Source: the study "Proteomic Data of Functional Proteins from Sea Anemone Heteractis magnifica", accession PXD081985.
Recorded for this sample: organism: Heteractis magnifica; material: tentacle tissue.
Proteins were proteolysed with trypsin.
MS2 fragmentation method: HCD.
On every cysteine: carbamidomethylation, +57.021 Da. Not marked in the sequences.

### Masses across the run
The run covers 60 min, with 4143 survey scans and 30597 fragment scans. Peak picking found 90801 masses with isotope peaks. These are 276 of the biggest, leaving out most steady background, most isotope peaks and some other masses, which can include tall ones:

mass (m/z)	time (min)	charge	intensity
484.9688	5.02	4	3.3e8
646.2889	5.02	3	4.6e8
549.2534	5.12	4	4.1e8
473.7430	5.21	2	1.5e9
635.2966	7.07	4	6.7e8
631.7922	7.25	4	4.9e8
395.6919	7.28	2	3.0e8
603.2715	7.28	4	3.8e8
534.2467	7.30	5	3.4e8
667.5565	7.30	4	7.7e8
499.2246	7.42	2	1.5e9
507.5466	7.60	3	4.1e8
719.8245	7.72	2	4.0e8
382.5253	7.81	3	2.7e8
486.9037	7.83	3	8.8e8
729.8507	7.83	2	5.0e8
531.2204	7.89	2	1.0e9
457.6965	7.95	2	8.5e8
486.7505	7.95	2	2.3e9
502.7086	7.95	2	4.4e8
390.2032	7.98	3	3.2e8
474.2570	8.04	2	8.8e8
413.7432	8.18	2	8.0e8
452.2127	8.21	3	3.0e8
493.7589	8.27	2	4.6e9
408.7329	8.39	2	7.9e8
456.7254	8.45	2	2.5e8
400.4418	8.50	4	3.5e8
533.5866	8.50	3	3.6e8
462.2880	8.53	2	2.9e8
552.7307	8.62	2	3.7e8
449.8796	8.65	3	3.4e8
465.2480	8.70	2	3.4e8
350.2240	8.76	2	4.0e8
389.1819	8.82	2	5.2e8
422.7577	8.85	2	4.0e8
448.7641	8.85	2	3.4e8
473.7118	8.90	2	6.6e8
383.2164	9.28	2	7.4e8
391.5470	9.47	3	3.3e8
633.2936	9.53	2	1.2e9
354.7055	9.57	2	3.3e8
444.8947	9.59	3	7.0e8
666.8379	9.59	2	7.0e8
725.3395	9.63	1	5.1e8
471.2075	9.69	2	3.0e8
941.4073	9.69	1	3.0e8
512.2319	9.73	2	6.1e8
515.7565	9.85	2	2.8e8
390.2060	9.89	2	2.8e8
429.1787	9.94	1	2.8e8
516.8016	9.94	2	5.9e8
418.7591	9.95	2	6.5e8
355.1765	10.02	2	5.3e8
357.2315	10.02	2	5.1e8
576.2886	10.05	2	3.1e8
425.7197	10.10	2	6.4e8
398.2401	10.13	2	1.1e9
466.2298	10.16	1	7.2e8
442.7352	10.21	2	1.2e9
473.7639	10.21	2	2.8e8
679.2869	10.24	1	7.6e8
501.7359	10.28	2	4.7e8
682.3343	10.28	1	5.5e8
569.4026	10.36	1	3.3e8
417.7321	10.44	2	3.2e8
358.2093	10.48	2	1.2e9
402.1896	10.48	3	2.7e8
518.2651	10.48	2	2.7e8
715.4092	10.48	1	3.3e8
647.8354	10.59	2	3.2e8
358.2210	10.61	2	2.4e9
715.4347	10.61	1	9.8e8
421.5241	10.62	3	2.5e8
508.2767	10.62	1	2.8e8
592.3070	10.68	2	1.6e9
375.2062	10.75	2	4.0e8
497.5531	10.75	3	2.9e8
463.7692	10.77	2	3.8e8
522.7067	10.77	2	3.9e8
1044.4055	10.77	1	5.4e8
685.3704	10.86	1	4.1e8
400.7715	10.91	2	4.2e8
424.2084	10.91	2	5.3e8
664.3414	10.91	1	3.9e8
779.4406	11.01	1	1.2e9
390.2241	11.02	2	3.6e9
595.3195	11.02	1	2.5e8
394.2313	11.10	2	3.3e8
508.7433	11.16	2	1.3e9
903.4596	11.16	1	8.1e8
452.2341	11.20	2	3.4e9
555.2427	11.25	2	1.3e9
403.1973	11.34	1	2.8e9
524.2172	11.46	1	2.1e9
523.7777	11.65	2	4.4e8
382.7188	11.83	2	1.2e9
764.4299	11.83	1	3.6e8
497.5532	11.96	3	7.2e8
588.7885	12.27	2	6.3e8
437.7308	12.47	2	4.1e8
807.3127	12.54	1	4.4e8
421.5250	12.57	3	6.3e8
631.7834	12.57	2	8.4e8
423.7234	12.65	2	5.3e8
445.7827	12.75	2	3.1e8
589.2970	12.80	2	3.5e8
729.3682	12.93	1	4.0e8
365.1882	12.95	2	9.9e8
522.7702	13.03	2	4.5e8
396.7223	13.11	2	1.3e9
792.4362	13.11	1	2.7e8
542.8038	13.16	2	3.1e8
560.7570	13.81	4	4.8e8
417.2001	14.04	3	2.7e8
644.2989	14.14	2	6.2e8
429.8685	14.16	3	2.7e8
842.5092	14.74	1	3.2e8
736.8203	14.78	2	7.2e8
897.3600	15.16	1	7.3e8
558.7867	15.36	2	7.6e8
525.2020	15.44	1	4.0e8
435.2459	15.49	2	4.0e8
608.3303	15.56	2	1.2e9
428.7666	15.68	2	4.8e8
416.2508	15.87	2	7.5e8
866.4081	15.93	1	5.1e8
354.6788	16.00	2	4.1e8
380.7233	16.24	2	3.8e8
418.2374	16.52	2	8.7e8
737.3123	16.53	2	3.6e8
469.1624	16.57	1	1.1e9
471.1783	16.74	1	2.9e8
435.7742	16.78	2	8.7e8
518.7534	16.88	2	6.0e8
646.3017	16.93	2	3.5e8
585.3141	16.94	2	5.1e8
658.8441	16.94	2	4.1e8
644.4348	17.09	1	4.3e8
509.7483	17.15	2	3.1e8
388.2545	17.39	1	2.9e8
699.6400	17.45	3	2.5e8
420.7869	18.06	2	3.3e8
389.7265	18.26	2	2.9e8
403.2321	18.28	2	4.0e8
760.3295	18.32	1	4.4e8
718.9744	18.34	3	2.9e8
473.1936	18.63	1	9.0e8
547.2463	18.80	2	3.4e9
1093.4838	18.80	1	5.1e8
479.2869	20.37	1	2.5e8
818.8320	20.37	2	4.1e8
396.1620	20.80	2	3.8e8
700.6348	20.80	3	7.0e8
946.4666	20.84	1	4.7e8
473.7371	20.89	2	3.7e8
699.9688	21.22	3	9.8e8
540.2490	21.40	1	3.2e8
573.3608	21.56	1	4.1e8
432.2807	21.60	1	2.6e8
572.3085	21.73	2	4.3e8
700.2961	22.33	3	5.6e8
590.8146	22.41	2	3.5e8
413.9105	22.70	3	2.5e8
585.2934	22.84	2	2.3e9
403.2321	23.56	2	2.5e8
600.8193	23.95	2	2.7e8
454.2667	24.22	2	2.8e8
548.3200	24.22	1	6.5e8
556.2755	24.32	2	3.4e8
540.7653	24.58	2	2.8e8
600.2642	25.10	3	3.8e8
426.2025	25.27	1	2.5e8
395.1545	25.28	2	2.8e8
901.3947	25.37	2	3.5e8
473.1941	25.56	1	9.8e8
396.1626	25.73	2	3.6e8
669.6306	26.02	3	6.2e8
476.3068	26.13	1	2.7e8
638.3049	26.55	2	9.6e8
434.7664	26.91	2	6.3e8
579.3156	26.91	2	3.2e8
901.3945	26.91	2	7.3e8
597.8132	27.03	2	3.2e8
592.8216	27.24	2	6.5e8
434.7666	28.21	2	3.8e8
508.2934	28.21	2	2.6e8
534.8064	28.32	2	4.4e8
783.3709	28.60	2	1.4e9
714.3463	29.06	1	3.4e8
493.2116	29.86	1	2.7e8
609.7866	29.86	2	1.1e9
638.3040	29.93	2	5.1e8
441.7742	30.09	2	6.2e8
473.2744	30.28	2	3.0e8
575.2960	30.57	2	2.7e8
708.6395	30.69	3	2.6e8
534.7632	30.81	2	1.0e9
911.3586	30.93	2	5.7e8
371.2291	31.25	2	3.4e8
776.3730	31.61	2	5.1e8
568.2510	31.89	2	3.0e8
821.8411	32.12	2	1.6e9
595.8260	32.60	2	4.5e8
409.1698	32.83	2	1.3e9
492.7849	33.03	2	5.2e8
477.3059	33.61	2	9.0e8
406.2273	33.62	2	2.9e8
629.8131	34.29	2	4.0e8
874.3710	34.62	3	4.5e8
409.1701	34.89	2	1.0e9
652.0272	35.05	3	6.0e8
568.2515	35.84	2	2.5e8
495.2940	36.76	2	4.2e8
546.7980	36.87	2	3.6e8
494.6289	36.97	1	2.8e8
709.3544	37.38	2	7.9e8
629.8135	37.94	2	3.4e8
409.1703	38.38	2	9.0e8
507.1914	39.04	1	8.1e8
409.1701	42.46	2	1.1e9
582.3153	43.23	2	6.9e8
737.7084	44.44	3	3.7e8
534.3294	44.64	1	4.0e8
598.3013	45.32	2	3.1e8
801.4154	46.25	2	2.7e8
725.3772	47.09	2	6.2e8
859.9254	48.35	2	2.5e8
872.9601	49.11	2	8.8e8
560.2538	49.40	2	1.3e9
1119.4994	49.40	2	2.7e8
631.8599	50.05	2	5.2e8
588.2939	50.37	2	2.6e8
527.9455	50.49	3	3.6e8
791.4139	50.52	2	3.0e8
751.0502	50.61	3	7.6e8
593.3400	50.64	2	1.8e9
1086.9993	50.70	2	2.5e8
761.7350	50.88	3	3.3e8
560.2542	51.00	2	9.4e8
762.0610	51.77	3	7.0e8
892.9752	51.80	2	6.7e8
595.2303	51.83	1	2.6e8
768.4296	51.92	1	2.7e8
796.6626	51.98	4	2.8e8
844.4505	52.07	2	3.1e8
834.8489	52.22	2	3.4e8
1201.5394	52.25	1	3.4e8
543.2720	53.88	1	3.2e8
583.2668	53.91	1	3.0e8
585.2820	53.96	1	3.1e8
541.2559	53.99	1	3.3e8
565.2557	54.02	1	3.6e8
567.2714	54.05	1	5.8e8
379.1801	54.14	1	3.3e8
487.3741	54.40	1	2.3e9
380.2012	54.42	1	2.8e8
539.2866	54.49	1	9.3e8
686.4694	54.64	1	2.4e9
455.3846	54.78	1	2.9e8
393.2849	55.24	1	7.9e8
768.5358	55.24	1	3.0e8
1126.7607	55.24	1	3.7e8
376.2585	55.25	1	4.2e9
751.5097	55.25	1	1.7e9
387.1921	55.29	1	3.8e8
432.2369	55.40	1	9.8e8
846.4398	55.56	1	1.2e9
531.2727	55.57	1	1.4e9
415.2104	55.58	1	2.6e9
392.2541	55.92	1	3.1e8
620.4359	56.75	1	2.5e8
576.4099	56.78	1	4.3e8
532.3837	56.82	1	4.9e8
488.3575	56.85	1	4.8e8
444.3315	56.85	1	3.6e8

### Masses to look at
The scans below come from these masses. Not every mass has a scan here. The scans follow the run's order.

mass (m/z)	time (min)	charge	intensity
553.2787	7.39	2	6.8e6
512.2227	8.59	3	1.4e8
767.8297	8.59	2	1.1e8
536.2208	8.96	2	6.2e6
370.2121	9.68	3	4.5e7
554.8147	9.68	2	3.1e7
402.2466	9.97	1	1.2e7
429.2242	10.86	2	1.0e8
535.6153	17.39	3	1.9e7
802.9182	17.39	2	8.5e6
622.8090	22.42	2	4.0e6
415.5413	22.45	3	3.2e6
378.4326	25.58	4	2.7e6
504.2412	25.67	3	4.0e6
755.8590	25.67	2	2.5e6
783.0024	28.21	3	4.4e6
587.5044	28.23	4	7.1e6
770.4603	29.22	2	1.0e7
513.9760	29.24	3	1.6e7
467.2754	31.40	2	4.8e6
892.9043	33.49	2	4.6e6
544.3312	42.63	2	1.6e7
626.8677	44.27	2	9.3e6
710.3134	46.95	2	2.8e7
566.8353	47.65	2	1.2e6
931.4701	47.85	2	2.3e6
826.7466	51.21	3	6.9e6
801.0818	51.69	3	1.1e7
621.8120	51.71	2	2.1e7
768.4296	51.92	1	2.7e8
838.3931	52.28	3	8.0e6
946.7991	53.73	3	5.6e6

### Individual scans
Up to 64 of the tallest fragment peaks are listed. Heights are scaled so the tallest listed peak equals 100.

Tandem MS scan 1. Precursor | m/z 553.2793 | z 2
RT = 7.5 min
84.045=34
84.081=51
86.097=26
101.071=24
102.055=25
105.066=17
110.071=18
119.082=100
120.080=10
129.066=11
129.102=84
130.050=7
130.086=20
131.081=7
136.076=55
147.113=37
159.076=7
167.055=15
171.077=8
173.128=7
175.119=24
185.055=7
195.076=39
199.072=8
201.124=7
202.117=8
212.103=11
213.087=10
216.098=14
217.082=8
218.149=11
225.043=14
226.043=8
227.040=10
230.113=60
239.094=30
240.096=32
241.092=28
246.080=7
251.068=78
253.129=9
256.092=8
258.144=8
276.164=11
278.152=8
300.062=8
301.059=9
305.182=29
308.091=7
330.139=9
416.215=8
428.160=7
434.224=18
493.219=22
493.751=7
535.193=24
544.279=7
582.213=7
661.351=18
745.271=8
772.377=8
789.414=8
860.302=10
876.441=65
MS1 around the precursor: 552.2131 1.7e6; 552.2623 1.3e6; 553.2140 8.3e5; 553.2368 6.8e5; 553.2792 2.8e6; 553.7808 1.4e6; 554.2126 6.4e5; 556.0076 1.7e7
Sequences that fit:
  TQSQNLESAK (very strong, 99%)
Labelled peaks: 129.102 is y1-H2O; 876.441 is y8; 230.113 is b2; 84.081 is imm. K-NH3; 147.113 is y1; 84.045 is imm. E-H2O; 305.182 is y3; 86.097 is imm. L/I; 102.055 is imm. E; 101.071 is imm. Q; 130.086 is y1-NH3; 661.351 is y6; 434.224 is y4; 212.103 is b2-H2O; 218.149 is y2; 213.087 is b2-NH3; 330.139 is internal-SQN; 789.414 is y7; 416.215 is y4-H2O; 202.117 is a2; 772.377 is y7-NH3; 493.751 is y9-H2O²⁺; 201.124 is y2-NH3

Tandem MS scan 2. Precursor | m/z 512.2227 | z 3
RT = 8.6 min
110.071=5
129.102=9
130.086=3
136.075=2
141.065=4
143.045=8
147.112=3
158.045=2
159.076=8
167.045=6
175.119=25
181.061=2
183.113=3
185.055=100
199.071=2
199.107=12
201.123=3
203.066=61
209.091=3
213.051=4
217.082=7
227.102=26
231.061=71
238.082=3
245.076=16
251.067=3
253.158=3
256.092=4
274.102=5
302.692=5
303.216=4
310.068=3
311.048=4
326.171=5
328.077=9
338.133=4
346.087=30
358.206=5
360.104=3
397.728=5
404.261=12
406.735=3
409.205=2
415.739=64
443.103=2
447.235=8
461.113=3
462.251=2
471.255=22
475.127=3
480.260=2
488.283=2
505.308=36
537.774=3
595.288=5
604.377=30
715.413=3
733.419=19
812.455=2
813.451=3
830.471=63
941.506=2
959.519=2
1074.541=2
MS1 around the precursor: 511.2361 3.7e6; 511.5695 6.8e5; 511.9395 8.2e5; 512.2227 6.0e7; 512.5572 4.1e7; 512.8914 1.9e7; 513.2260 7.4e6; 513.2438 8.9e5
Sequences that fit:
  DDDDDEPEVTTKR (very strong, 99%)
Labelled peaks: 231.061 is b2; 415.739 is y7²⁺; 830.471 is y7; 203.066 is a2; 505.308 is y4; 346.087 is b3; 604.377 is y5; 227.102 is internal-EP; 175.119 is y1; 471.255 is y8-H2O²⁺; 733.419 is y6; 245.076 is internal-DE; 199.107 is internal-EP-CO; 404.261 is y3; 328.077 is b3-H2O; 217.082 is internal-DE-CO; 326.171 is internal-PEV; 302.692 is y5²⁺; 358.206 is y6-H2O²⁺; 595.288 is y10²⁺; 213.051 is b2-H2O; 303.216 is y2; 360.104 is internal-DDE; 537.774 is y9²⁺; 253.158 is y4²⁺; 475.127 is internal-DDDE; 209.091 is internal-EP-H2O; 813.451 is y7-NH3; 461.113 is b4; 715.413 is y6-H2O; 201.123 is internal-VT; 406.735 is y7-H2O²⁺; 183.113 is internal-VT-H2O; 959.519 is y8; 812.455 is y7-H2O; 1074.541 is y9; 443.103 is b4-H2O; 488.283 is y4-NH3; 941.506 is y8-H2O; 480.260 is y8²⁺

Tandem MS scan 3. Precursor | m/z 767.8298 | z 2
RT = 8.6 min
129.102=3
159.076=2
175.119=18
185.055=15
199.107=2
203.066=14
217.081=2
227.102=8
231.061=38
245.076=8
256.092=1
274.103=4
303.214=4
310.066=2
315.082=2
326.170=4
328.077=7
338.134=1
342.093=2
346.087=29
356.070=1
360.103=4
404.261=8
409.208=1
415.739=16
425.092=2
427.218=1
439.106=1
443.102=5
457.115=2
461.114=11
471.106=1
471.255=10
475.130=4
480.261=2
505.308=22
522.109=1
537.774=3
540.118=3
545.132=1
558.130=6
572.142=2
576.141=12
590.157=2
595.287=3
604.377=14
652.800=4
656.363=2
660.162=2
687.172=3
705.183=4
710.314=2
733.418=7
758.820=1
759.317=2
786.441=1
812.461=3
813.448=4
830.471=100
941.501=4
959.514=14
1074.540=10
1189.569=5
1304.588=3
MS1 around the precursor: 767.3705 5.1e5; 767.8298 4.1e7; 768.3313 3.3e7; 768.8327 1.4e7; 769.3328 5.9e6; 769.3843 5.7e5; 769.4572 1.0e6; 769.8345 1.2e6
Same neutral mass as scan 2, at another charge and at about the same time. Shared peaks include scan 2's y6, y7, y7²⁺, y8, y8²⁺, y9, y9²⁺ and y10²⁺.
Sequences that fit:
  DDDDDEPEVTTKR (very strong, 99%)
Labelled peaks: 830.471 is y7; 231.061 is b2; 346.087 is b3; 505.308 is y4; 175.119 is y1; 415.739 is y7²⁺; 203.066 is a2; 604.377 is y5; 959.514 is y8; 576.141 is b5; 461.114 is b4; 471.255 is y8-H2O²⁺; 1074.540 is y9; 227.102 is internal-EP; 404.261 is y3; 245.076 is internal-DE; 733.418 is y6; 328.077 is b3-H2O; 558.130 is b5-H2O; 443.102 is b4-H2O; 1189.569 is y10; 652.800 is y11²⁺; 705.183 is b6; 941.501 is y8-H2O; 303.214 is y2; 475.130 is internal-DDDE; 326.170 is internal-PEV; 813.448 is y7-NH3; 360.103 is internal-DDE; 595.287 is y10²⁺; 687.172 is b6-H2O; 812.461 is y7-H2O; 537.774 is y9²⁺; 1304.588 is y11; 342.093 is internal-DDE-H2O; 199.107 is internal-EP-CO; 710.314 is y12²⁺; 759.317 is parent-NH3²⁺; 217.081 is internal-DE-CO; 480.261 is y8²⁺; 656.363 is internal-PEVTTK; 758.820 is parent-H2O²⁺; 427.218 is internal-PEVT

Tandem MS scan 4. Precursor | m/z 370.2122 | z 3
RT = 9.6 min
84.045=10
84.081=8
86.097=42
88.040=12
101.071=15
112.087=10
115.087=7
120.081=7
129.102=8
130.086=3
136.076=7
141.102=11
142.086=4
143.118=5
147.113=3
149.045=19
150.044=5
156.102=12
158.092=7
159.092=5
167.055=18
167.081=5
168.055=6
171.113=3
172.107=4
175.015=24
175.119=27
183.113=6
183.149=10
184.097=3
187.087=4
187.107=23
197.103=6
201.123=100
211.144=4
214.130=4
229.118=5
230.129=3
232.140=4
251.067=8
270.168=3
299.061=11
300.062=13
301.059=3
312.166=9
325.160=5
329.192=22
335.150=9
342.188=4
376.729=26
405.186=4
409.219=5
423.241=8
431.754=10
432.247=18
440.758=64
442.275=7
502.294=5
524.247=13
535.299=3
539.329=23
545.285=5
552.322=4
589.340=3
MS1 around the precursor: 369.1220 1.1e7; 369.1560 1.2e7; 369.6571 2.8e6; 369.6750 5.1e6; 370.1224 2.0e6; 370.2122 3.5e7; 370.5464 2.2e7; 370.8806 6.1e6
Sequences that fit:
  DIQGRPLPGR (strong, 95%)
Labelled peaks: 201.123 is a2; 440.758 is y8²⁺; 86.097 is imm. L/I; 175.119 is y1; 376.729 is y7²⁺; 539.329 is y5; 329.192 is y3; 432.247 is y8-NH3²⁺; 101.071 is imm. Q; 88.040 is a1; 84.045 is imm. Q-NH3; 183.149 is internal-PL-CO; 112.087 is imm. R-NH3; 312.166 is y3-NH3; 442.275 is y4; 158.092 is y1-NH3; 229.118 is b2; 232.140 is y2; 214.130 is y2-H2O; 342.188 is internal-QGR; 211.144 is internal-PL; 270.168 is y5²⁺

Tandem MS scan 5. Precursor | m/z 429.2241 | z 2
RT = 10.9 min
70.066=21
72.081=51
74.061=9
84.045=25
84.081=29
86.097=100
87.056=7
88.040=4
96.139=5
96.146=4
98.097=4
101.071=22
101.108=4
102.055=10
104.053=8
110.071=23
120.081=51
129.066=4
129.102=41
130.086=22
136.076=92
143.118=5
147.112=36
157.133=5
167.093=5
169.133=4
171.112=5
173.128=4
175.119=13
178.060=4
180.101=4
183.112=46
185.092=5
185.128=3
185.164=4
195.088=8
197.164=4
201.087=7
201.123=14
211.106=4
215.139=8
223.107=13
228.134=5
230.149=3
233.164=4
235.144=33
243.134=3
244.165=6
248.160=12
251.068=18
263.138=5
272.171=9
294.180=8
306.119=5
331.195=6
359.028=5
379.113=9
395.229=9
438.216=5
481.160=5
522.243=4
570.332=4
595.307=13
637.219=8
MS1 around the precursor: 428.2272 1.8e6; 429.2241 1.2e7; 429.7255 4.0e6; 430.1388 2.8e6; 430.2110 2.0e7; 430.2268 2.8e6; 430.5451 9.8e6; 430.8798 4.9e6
Sequences that fit:
  YVAEFTK (moderate, 80%)
Labelled peaks: 136.076 is imm. Y; 120.081 is imm. F; 72.081 is imm. V; 129.102 is y1-H2O; 147.112 is y1; 235.144 is a2; 84.081 is imm. K-NH3; 84.045 is imm. E-H2O; 130.086 is y1-NH3; 595.307 is y5; 248.160 is y2; 102.055 is imm. E; 74.061 is imm. T; 395.229 is y3; 263.138 is b2; 101.108 is imm. K; 230.149 is y2-H2O

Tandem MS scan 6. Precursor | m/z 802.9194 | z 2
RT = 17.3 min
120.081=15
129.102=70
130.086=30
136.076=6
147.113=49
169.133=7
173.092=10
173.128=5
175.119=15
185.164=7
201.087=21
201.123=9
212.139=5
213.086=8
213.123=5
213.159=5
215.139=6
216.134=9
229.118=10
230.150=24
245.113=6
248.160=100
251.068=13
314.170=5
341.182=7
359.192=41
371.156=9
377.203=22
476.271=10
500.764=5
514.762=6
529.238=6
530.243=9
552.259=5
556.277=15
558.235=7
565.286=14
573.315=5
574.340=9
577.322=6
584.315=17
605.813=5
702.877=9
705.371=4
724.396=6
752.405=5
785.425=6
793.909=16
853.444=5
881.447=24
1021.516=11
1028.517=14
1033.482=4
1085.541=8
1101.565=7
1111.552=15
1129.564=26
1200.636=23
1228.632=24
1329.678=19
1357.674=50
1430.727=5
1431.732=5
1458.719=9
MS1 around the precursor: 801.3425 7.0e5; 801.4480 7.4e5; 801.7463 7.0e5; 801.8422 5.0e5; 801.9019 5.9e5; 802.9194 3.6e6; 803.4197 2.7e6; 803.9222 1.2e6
Sequences that fit:
  AEINRPAEFTVETK (very strong, 99%)
Labelled peaks: 248.160 is y2; 129.102 is y1-H2O; 1357.674 is b12; 147.113 is y1; 359.192 is y3-H2O; 130.086 is y1-NH3; 1129.564 is b10; 230.150 is y2-H2O; 881.447 is b8; 1228.632 is b11; 1200.636 is a11; 377.203 is y3; 201.087 is b2; 1329.678 is a12; 584.315 is b5; 793.909 is parent-H2O²⁺; 556.277 is b10-H2O²⁺; 1111.552 is b10-H2O; 120.081 is imm. F; 1028.517 is b9; 565.286 is b10²⁺; 1021.516 is y9; 173.092 is a2; 229.118 is internal-VE; 476.271 is y4; 1458.719 is b13; 702.877 is y12²⁺; 201.123 is internal-TV; 1101.565 is a10; 514.762 is b9²⁺; 577.322 is y5; 752.405 is b7; 173.128 is internal-TV-CO; 1431.732 is a13 13C; 605.813 is b11-H2O²⁺; 1430.727 is a13; 314.170 is b3

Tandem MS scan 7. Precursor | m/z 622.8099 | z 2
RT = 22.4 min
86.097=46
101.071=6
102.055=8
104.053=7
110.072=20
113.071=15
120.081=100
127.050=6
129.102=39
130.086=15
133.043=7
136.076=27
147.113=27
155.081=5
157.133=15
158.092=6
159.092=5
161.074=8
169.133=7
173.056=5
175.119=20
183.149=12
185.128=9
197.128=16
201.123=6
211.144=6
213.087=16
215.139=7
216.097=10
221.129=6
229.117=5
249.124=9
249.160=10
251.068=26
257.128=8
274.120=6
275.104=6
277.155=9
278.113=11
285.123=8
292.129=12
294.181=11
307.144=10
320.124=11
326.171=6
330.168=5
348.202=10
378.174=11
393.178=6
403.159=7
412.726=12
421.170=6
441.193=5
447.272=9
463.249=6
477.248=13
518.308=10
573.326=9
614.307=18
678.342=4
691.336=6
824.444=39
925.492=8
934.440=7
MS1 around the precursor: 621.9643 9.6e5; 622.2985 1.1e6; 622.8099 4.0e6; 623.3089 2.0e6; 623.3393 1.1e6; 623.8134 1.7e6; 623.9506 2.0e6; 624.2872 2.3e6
Sequences that fit:
  N[+0.9840]GFTPLHVACK (very strong, 98%)
Labelled peaks: 120.081 is imm. F; 86.097 is imm. L/I; 129.102 is y1-H2O; 824.444 is y7; 147.113 is y1; 110.072 is imm. H; 614.307 is y5; 130.086 is y1-NH3; 477.248 is y4; 183.149 is internal-PL-CO; 292.129 is a3; 412.726 is y7²⁺; 320.124 is b3; 348.202 is internal-PLH; 307.144 is y2; 518.308 is internal-PLHVA; 249.124 is internal-FT; 447.272 is internal-PLHV; 925.492 is y8; 403.159 is b4-H2O; 133.043 is imm. C(cam); 393.178 is a4; 463.249 is y8²⁺; 221.129 is internal-FT-CO; 421.170 is b4; 211.144 is internal-PL; 173.056 is b2; 678.342 is internal-PLHVAC

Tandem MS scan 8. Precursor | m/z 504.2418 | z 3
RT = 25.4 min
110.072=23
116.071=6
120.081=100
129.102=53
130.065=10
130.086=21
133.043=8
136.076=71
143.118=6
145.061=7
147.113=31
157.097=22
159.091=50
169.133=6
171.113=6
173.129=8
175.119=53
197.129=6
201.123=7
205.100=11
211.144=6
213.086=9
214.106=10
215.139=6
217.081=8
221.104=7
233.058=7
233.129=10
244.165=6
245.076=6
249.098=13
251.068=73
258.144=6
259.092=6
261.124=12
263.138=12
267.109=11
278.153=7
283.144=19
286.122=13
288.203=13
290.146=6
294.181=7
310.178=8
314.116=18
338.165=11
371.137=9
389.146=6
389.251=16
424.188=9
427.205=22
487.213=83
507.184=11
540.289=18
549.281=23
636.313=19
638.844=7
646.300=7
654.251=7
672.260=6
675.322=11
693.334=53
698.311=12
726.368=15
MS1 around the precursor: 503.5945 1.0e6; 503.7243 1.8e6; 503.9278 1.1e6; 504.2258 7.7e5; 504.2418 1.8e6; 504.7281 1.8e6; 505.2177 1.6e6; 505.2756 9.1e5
Sequences that fit:
  EHEEFIWLHDR (very strong, 99%)
Labelled peaks: 120.081 is imm. F; 175.119 is y1; 159.091 is imm. W; 549.281 is y8-H2O²⁺; 110.072 is imm. H; 427.205 is y3; 540.289 is y4; 726.368 is y5; 249.098 is b2-H2O; 205.100 is y3-H2O²⁺; 267.109 is b2; 507.184 is b4-H2O; 214.106 is y3²⁺; 654.251 is b5-H2O; 672.260 is b5; 290.146 is y2

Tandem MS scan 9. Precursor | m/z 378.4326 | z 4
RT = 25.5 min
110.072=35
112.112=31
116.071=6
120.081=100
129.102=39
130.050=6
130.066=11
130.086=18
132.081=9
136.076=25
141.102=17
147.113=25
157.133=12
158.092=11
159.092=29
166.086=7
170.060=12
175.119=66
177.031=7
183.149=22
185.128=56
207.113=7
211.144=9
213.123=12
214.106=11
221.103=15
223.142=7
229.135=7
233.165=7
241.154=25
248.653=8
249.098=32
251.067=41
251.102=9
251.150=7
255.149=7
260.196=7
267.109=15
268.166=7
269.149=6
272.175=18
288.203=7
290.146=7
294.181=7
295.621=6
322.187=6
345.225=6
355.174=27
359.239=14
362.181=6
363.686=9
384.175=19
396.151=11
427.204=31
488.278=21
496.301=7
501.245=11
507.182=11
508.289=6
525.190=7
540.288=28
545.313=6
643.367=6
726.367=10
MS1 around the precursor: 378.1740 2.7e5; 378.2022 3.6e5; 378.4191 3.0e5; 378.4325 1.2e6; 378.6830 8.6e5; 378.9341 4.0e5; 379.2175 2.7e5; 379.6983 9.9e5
The same neutral mass as scan 8, in a different charge state and at about the same time. The peaks in common include scan 8's b2, y1, y2, y3, y3²⁺, y4 and y5.
Sequences that fit:
  EHEEFIWLHDR (very strong, 99%)
Labelled peaks: 120.081 is imm. F; 175.119 is y1; 110.072 is imm. H; 249.098 is b2-H2O; 427.204 is y3; 159.092 is imm. W; 540.288 is y4; 355.174 is y5-NH3²⁺; 267.109 is b2; 396.151 is b3; 507.182 is b4-H2O; 158.092 is y1-NH3; 214.106 is y3²⁺; 726.367 is y5; 363.686 is y5²⁺; 525.190 is b4; 251.150 is internal-LH; 290.146 is y2

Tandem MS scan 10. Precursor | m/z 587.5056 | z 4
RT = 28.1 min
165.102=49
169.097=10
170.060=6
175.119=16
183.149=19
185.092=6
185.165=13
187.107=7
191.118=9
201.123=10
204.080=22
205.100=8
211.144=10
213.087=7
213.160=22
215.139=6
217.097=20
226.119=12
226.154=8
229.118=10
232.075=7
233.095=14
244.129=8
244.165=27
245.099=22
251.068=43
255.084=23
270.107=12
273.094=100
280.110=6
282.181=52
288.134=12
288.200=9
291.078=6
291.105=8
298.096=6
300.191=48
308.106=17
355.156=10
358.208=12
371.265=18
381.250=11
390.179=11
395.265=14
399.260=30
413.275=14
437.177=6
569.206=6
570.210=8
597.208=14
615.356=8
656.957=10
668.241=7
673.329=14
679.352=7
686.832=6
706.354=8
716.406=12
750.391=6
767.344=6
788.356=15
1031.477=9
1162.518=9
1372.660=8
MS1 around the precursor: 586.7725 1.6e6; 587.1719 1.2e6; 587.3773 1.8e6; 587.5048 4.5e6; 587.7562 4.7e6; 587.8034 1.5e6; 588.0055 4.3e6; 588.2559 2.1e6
Sequences that fit:
  FCAPSDHCPIMDKDWENPK (strong, 90%)
Labelled peaks: 244.165 is y2; 308.106 is b2; 788.356 is y6; 673.329 is y5; 358.208 is y3; 656.957 is y16³⁺; 1162.518 is y9; 1031.477 is y8; 1372.660 is y11; 244.129 is y4²⁺; 226.154 is y2-H2O; 280.110 is a2; 686.832 is y11²⁺

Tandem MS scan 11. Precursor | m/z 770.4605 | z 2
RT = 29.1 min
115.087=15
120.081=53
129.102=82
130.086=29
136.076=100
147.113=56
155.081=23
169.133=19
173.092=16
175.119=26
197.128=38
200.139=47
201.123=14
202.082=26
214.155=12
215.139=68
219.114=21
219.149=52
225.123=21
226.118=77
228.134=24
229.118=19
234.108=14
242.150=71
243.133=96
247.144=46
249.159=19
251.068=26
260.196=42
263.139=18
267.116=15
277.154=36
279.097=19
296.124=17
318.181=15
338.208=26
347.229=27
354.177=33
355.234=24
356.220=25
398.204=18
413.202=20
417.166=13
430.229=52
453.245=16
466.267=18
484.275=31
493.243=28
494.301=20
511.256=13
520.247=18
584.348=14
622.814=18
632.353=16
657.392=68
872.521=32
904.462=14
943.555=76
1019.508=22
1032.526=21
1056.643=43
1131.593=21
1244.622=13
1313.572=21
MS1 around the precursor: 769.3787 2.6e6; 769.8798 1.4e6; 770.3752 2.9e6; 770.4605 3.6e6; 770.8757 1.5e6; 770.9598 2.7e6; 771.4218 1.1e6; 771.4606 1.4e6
Sequences that fit:
  ELLQIASKPSNVIK (very strong, 99%)
Labelled peaks: 243.133 is b2; 129.102 is y1-H2O; 943.555 is y9; 215.139 is a2; 657.392 is y6; 147.113 is y1; 1056.643 is y10; 260.196 is y2; 872.521 is y8; 484.275 is b4; 130.086 is y1-NH3; 338.208 is b3-H2O; 356.220 is b3; 355.234 is internal-LLQ; 225.123 is b2-H2O; 398.204 is internal-PSNV; 466.267 is b4-H2O; 632.353 is b12-NH3²⁺

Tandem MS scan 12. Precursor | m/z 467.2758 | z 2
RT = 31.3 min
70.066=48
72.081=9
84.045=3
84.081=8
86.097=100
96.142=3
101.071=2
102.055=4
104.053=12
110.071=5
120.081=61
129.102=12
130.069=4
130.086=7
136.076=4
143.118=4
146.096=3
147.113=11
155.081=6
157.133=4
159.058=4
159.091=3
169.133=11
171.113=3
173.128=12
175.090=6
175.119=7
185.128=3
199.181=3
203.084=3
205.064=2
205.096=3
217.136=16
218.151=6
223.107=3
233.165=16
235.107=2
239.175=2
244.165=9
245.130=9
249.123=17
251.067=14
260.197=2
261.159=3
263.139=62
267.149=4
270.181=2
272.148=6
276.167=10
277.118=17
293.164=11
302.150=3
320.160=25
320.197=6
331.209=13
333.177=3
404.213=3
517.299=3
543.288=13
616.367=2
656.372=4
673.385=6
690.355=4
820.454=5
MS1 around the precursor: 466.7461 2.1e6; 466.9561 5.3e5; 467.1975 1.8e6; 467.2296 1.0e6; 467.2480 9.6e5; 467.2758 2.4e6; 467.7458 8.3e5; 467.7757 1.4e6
Sequences that fit:
  LFGVLADAK (very strong, 99%)
Labelled peaks: 86.097 is imm. L/I; 120.081 is imm. F; 233.165 is a2; 129.102 is y1-H2O; 147.113 is y1; 72.081 is imm. V; 84.081 is imm. K-NH3; 130.086 is y1-NH3; 673.385 is y7; 218.151 is y2; 820.454 is y8; 261.159 is b2; 404.213 is y4; 333.177 is y3; 517.299 is y5; 616.367 is y6; 270.181 is internal-GVL

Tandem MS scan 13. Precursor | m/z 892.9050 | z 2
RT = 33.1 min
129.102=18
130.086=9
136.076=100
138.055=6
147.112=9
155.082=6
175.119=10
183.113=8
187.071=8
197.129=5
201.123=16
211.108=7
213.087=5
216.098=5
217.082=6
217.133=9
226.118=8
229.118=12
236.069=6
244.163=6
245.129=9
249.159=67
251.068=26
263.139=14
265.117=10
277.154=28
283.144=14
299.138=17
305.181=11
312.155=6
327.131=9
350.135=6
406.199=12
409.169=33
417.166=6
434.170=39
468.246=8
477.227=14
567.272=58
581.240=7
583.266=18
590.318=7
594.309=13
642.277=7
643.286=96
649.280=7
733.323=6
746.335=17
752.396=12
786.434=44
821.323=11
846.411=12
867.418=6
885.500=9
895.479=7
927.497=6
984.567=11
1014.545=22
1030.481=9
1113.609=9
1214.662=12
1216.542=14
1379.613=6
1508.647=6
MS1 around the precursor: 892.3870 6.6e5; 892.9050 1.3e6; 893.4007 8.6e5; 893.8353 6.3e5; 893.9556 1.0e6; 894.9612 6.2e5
Sequences that fit:
  YIEYGEYDGNLYGTK (very strong, 99%)
Labelled peaks: 136.076 is imm. Y; 249.159 is a2; 277.154 is b2; 129.102 is y1-H2O; 1216.542 is y11; 406.199 is b3; 752.396 is y7; 305.181 is y3; 147.112 is y1; 1030.481 is y9; 130.086 is y1-NH3; 468.246 is y4; 867.418 is y8; 1508.647 is y13; 1379.613 is y12; 350.135 is internal-EYG

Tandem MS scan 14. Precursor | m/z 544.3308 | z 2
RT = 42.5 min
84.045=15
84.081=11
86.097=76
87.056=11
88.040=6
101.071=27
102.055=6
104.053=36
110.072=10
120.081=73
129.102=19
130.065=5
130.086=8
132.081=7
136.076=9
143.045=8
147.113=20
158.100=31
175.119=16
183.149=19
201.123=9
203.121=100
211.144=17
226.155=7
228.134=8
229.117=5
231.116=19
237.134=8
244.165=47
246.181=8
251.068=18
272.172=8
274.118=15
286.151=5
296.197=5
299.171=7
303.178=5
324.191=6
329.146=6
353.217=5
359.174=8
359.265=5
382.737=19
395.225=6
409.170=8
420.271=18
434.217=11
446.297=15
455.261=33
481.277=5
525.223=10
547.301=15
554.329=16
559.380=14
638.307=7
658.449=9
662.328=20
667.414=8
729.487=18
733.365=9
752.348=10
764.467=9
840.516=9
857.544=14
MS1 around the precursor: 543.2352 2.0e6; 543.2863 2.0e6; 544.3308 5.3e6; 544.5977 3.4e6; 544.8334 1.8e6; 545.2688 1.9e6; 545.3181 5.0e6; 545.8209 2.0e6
Sequences that fit:
  MVQAVLSLVK (very strong, 99%)
Labelled peaks: 203.121 is a2; 86.097 is imm. L/I; 104.053 is imm. M; 101.071 is imm. Q; 147.113 is y1; 231.116 is b2; 129.102 is y1-H2O; 420.271 is y8-H2O²⁺; 729.487 is y7; 84.045 is imm. Q-NH3; 446.297 is y4; 857.544 is y8; 559.380 is y5; 84.081 is imm. K-NH3; 840.516 is y8-NH3; 658.449 is y6; 359.174 is b3; 130.086 is y1-NH3; 246.181 is y2; 299.171 is internal-VQA; 359.265 is y3

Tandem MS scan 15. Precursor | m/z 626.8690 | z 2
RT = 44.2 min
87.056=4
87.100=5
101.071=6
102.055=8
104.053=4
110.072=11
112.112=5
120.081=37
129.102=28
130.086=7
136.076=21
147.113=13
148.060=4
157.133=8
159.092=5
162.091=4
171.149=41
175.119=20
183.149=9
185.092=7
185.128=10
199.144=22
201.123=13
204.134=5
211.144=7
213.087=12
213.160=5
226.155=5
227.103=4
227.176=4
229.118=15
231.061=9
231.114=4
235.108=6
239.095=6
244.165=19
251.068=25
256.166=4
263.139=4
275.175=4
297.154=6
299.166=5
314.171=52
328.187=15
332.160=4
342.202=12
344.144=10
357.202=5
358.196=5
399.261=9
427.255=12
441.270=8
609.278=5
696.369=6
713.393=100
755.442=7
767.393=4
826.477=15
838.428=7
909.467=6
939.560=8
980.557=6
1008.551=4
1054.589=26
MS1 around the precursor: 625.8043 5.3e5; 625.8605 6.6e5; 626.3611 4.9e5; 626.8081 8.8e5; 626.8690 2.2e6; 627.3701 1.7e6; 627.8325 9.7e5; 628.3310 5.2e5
Sequences that fit:
  VVDLLPAQLER (very strong, 98%)
Labelled peaks: 713.393 is y6; 314.171 is b3; 171.149 is a2; 1054.589 is y9; 199.144 is b2; 175.119 is y1; 328.187 is internal-VDL; 826.477 is y7; 342.202 is internal-DLL; 427.255 is b4; 399.261 is a4; 939.560 is y8; 441.270 is internal-VDLL; 102.055 is imm. E; 297.154 is internal-PAQ; 101.071 is imm. Q; 696.369 is y6-NH3; 357.202 is y6²⁺

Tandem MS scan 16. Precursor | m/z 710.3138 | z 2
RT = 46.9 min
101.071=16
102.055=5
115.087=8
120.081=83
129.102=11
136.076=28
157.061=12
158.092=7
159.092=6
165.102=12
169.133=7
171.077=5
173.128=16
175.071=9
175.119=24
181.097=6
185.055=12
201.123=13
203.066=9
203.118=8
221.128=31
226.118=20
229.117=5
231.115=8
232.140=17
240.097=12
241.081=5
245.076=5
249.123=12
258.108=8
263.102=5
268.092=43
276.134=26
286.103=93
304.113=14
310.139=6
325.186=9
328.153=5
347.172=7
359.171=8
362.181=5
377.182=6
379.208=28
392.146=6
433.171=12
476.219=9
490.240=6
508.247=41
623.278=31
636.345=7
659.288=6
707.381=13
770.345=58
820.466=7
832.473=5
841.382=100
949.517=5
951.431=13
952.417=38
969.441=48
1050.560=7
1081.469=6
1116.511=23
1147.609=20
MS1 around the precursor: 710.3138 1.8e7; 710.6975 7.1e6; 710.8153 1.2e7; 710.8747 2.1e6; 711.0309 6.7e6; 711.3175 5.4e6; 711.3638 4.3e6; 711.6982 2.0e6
Sequences that fit:
  DSTFQAFDEFGR (very strong, 99%)
Labelled peaks: 841.382 is y7; 286.103 is b3-H2O; 120.081 is imm. F; 770.345 is y6; 969.441 is y8; 508.247 is y4; 952.417 is y8-NH3; 221.128 is internal-TF-CO; 623.278 is y5; 379.208 is y3; 276.134 is internal-FQ; 175.119 is y1; 1116.511 is y9; 232.140 is y2; 101.071 is imm. Q; 304.113 is b3; 951.431 is y8-H2O; 433.171 is b4-H2O; 249.123 is internal-TF; 185.055 is b2-H2O; 476.219 is y8-H2O²⁺; 175.071 is a2; 203.066 is b2; 231.115 is internal-TF-H2O; 359.171 is internal-TFQ-H2O; 158.092 is y1-NH3; 347.172 is internal-FQA; 490.240 is y4-H2O; 377.182 is internal-TFQ; 392.146 is internal-FDE; 263.102 is internal-FD; 102.055 is imm. E; 245.076 is internal-DE; 362.181 is y3-NH3

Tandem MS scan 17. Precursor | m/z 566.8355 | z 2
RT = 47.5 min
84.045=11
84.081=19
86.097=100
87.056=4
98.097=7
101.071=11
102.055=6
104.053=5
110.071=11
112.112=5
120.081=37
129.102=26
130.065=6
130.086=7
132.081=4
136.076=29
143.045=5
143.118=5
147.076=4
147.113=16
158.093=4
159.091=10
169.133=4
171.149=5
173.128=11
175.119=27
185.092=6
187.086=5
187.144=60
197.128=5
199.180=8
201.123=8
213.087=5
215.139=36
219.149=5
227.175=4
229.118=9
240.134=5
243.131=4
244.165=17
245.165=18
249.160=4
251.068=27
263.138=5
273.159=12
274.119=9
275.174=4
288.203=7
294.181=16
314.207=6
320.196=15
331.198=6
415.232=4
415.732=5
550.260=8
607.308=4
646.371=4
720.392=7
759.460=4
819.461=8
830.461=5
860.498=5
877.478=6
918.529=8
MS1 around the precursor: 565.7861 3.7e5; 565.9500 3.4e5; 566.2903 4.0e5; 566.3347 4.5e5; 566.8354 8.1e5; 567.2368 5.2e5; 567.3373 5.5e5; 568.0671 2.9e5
Sequences that fit:
  TLVVLEFSPK (very strong, 99%)
Labelled peaks: 86.097 is imm. L/I; 187.144 is a2; 120.081 is imm. F; 215.139 is b2; 129.102 is y1-H2O; 84.081 is imm. K-NH3; 244.165 is y2; 147.113 is y1; 84.045 is imm. E-H2O; 819.461 is y7; 918.529 is y8; 720.392 is y6; 130.086 is y1-NH3; 314.207 is b3; 185.092 is internal-SP; 331.198 is y3; 102.055 is imm. E; 197.128 is b2-H2O; 607.308 is y5; 243.131 is internal-LE

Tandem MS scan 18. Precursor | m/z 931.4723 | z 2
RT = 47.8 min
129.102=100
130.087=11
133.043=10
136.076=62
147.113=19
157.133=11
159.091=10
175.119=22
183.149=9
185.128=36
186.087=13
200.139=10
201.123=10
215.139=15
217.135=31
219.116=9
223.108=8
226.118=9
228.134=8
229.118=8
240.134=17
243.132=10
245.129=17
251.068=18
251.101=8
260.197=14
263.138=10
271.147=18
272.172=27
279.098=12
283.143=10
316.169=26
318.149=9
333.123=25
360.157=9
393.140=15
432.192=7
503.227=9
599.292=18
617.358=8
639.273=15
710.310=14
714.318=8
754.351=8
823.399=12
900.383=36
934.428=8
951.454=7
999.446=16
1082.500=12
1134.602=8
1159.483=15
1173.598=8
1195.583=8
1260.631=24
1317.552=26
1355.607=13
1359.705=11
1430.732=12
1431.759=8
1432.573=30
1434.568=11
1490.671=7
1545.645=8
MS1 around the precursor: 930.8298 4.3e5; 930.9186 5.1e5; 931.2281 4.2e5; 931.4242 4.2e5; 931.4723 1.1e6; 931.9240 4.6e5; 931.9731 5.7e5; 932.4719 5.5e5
Sequences that fit:
  GQM[+15.9949]VAVSAQELDELDLK (strong, 90%)
Labelled peaks: 129.102 is y1-H2O; 333.123 is b3; 1260.631 is y11; 147.113 is y1; 999.446 is b10-H2O; 260.197 is y2; 186.087 is b2; 1430.732 is y13; 130.087 is y1-NH3; 1359.705 is y12; 503.227 is b5; 1173.598 is y10; 617.358 is y5; 432.192 is b4

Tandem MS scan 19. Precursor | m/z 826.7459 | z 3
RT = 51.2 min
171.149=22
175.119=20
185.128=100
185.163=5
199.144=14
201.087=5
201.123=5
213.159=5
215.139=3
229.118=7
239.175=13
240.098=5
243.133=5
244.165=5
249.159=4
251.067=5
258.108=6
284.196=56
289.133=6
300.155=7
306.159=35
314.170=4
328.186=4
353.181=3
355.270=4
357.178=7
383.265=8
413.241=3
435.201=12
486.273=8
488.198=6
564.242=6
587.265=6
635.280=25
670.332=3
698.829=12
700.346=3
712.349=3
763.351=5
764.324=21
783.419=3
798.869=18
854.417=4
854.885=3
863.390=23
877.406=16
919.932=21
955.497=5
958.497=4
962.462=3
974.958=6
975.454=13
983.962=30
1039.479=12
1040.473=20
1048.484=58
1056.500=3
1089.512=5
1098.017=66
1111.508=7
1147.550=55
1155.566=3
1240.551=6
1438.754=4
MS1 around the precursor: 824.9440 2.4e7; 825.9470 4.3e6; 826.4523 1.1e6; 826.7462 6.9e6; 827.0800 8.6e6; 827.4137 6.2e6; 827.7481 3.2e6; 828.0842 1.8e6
Sequences that fit:
  AIVVEQLEAEREAFLEAD[+14.0157]EM[+15.9949]R (weak, 45%)
  AIVVEQLEAEREAFLE[+14.0157]ADEM[+15.9949]R (very weak, 20%)
  AIVVEQLEAEREAFLEADE[+14.0157]M[+15.9949]R (very weak, 20%)
Same sequence; the site is what is uncertain.
Labelled peaks for the leading candidate: 185.128 is b2; 1098.017 is y18²⁺; 1048.484 is y17²⁺; 284.196 is b3; 1147.550 is y19²⁺; 983.962 is y16²⁺; 863.390 is y14²⁺; 171.149 is internal-VV-CO; 919.932 is y15²⁺; 1040.473 is y8; 175.119 is y1; 798.869 is y13²⁺; 199.144 is internal-VV; 975.454 is y16-NH3²⁺; 1039.479 is y17-H2O²⁺; 698.829 is y11²⁺; 383.265 is b4; 1111.508 is y9; 357.178 is internal-VEQ; 229.118 is internal-VE; 258.108 is internal-EQ; 974.958 is y16-H2O²⁺; 1240.551 is y10; 185.163 is internal-IV-CO; 763.351 is y12²⁺; 213.159 is internal-IV; 240.098 is internal-EQ-H2O; 201.087 is internal-EA; 201.123 is internal-VE-CO; 243.133 is internal-LE; 1089.512 is y18-NH3²⁺; 328.186 is internal-VVE; 355.270 is a4; 1438.754 is b13; 314.170 is internal-LEA; 854.885 is y14-NH3²⁺; 215.139 is internal-LE-CO

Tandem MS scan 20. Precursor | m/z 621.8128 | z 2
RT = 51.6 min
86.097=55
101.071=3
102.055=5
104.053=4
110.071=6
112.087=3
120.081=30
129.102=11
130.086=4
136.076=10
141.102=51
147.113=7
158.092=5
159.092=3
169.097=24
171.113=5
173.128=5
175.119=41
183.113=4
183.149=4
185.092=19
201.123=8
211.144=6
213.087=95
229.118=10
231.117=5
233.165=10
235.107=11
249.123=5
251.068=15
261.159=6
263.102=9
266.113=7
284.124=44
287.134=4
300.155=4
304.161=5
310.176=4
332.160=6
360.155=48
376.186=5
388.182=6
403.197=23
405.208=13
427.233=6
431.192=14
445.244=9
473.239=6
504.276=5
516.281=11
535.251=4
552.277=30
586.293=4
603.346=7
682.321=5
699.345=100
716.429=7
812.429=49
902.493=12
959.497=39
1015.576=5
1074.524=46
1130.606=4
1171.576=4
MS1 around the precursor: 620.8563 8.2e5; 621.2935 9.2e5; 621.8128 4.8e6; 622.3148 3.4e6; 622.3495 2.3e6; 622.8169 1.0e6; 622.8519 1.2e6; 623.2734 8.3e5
Sequences that fit:
  APDFIFFTER (very strong, 99%)
Labelled peaks: 699.345 is y5; 213.087 is internal-PD; 86.097 is imm. L/I; 141.102 is a2; 812.429 is y6; 360.155 is internal-PDF; 1074.524 is y8; 284.124 is b3; 175.119 is y1; 959.497 is y7; 552.277 is y4; 120.081 is imm. F; 169.097 is b2; 403.197 is a4; 185.092 is internal-PD-CO; 431.192 is b4; 405.208 is y3; 235.107 is internal-DF-CO; 233.165 is internal-FI-CO; 263.102 is internal-DF; 266.113 is b3-H2O; 473.239 is internal-PDFI; 388.182 is y3-NH3; 261.159 is internal-FI; 158.092 is y1-NH3; 376.186 is internal-DFI; 249.123 is internal-FT; 304.161 is y2; 682.321 is y5-NH3; 102.055 is imm. E; 535.251 is y4-NH3; 586.293 is y9²⁺; 287.134 is y2-NH3; 1171.576 is y9; 112.087 is imm. R-NH3

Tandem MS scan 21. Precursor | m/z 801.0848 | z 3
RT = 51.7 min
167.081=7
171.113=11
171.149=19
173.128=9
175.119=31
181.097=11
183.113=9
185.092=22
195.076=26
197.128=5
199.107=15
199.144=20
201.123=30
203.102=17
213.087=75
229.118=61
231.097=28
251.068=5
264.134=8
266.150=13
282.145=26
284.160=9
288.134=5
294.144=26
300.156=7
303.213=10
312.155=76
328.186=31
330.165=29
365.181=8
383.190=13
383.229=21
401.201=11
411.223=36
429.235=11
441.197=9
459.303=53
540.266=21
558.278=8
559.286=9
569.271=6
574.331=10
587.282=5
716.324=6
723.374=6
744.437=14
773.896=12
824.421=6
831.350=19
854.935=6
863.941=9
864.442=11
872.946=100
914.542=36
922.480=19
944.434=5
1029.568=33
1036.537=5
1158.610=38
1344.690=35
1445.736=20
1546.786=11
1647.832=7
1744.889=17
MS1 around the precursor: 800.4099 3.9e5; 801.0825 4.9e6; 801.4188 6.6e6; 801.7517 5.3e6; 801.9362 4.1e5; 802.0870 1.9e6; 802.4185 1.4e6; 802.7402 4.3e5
Sequences that fit:
  ETVVEVPTTTWEDIGGLDGVKR (strong, 90%)
Labelled peaks: 872.946 is y16²⁺; 312.155 is b3-H2O; 213.087 is b2-H2O; 229.118 is internal-VE; 459.303 is y4; 1158.610 is y11; 411.223 is b4-H2O; 914.542 is y9; 1344.690 is y12; 1029.568 is y10; 175.119 is y1; 328.186 is internal-VVE; 201.123 is internal-TV; 330.165 is b3; 231.097 is b2; 282.145 is internal-PTT-H2O; 540.266 is b5-H2O; 1445.736 is y13; 199.144 is internal-VV; 922.480 is y17²⁺; 171.149 is internal-VV-CO; 1744.889 is y16; 203.102 is a2; 199.107 is internal-PT; 744.437 is y7; 773.896 is y14²⁺; 429.235 is b4; 171.113 is internal-IG; 1546.786 is y14; 401.201 is internal-PTTT; 864.442 is y16-H2O²⁺ 13C; 181.097 is internal-PT-H2O; 574.331 is y5; 303.213 is y2; 183.113 is internal-TV-H2O; 863.941 is y16-H2O²⁺; 173.128 is internal-TV-CO; 558.278 is b5; 300.156 is internal-PTT; 1647.832 is y15; 824.421 is y15²⁺; 716.324 is internal-PTTTWE; 723.374 is y13²⁺; 1036.537 is y19²⁺; 587.282 is internal-PTTTW; 197.128 is internal-VP; 288.134 is internal-TW

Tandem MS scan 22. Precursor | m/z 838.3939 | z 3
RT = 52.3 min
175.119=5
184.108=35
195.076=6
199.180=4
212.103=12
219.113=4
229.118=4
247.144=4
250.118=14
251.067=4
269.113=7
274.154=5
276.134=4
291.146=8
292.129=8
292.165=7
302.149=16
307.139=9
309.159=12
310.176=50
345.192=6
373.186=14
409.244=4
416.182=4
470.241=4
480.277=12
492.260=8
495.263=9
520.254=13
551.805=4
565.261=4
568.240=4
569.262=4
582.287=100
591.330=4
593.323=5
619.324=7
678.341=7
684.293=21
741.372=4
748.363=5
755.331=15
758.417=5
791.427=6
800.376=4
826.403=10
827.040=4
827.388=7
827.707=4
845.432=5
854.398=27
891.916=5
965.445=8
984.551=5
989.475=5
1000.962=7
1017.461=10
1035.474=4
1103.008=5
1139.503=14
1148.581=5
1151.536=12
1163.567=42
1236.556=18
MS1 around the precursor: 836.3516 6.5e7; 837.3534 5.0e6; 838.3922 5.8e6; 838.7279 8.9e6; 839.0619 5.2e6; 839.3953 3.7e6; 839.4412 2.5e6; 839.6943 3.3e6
Sequences that fit:
  NPPGFAFVEFEDPRDAEDAVYK (strong, 90%)
Labelled peaks: 582.287 is y10²⁺; 310.176 is y2; 1163.567 is y10; 184.108 is a2; 684.293 is internal-PRDAED; 302.149 is internal-PGF; 373.186 is internal-PGFA; 520.254 is internal-PGFAF; 1151.536 is y20²⁺; 480.277 is y4; 212.103 is b2; 309.159 is b3; 965.445 is y16²⁺; 291.146 is b3-H2O; 292.129 is b3-NH3; 619.324 is internal-PGFAFV; 292.165 is y2-H2O; 1000.962 is y17²⁺; 195.076 is b2-NH3; 1103.008 is y19²⁺; 891.916 is y15²⁺; 409.244 is y3; 276.134 is internal-GFA; 219.113 is internal-FA; 800.376 is y21³⁺; 229.118 is internal-VE; 470.241 is internal-PPGFA; 247.144 is internal-FV

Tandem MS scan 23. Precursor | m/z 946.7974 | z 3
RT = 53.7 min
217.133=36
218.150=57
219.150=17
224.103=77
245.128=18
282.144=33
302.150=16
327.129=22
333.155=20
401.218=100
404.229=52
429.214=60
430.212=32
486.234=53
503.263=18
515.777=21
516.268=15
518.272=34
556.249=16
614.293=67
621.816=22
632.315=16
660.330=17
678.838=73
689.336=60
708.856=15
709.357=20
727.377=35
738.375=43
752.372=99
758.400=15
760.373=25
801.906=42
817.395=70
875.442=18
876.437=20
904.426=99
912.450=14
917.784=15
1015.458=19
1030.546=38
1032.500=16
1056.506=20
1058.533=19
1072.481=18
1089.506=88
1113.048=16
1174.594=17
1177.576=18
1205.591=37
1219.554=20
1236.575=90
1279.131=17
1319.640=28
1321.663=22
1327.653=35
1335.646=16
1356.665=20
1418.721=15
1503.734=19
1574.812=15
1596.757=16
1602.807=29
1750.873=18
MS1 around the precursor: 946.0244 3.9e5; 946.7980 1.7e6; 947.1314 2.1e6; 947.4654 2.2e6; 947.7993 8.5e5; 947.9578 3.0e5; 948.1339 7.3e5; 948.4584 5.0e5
Sequences that fit:
  [+26.0157]-ASPFGQIFRPDNFVFGQSGAGNNWAK (strong, 90%)
Labelled peaks: 401.218 is a4; 752.372 is b13²⁺; 904.426 is y9; 1236.575 is y12; 1089.506 is y11; 678.838 is b12²⁺; 817.395 is y8; 614.293 is b6; 689.336 is y6; 429.214 is b4; 218.150 is y2; 486.234 is b5; 404.229 is y3; 801.906 is b14²⁺; 1030.546 is b9; 1205.591 is y22²⁺; 217.133 is internal-PF-CO; 1327.653 is y24²⁺; 727.377 is b7; 518.272 is y4; 282.144 is b3; 430.212 is internal-PFGQ; 1602.807 is b14; 760.373 is y7; 621.816 is b11²⁺; 327.129 is internal-PDN; 515.777 is b9²⁺; 1356.665 is b12; 1056.506 is y19²⁺; 333.155 is internal-FGQ; 1219.554 is y12-NH3; 1015.458 is y10-NH3; 1503.734 is b13; 1072.481 is y11-NH3; 245.128 is internal-PF; 875.442 is b15²⁺; 1279.131 is y23²⁺; 1335.646 is y13; 1113.048 is y20²⁺; 632.315 is y5; 1596.757 is y15; 302.150 is internal-PFG; 1574.812 is a14

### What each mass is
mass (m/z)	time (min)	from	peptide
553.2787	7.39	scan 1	TQSQNLESAK
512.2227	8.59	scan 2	DDDDDEPEVTTKR
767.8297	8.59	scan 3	DDDDDEPEVTTKR
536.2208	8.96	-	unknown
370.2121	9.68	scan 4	DIQGRPLPGR
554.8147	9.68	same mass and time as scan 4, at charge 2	DIQGRPLPGR
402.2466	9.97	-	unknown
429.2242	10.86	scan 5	YVAEFTK (uncertain)
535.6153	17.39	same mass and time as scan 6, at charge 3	AEINRPAEFTVETK
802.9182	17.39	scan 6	AEINRPAEFTVETK
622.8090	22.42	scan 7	N[+0.9840]GFTPLHVACK
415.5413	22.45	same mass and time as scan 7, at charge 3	N[+0.9840]GFTPLHVACK
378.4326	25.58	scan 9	EHEEFIWLHDR
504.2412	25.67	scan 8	EHEEFIWLHDR
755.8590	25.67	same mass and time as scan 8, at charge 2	EHEEFIWLHDR
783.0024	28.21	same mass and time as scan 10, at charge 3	FCAPSDHCPIMDKDWENPK
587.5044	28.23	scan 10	FCAPSDHCPIMDKDWENPK
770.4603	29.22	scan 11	ELLQIASKPSNVIK
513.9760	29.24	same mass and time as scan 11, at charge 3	ELLQIASKPSNVIK
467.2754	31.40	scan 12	LFGVLADAK
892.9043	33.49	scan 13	YIEYGEYDGNLYGTK
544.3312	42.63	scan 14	MVQAVLSLVK
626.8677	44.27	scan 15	VVDLLPAQLER
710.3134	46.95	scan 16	DSTFQAFDEFGR
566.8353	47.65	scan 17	TLVVLEFSPK
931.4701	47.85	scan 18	GQM[+15.9949]VAVSAQELDELDLK
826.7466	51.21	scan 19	AIVVEQLEAEREAFLEAD[+14.0157]EM[+15.9949]R (site uncertain)
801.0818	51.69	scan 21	ETVVEVPTTTWEDIGGLDGVKR
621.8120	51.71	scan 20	APDFIFFTER
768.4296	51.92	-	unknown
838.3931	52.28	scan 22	NPPGFAFVEFEDPRDAEDAVYK
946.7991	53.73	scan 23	[+26.0157]-ASPFGQIFRPDNFVFGQSGAGNNWAK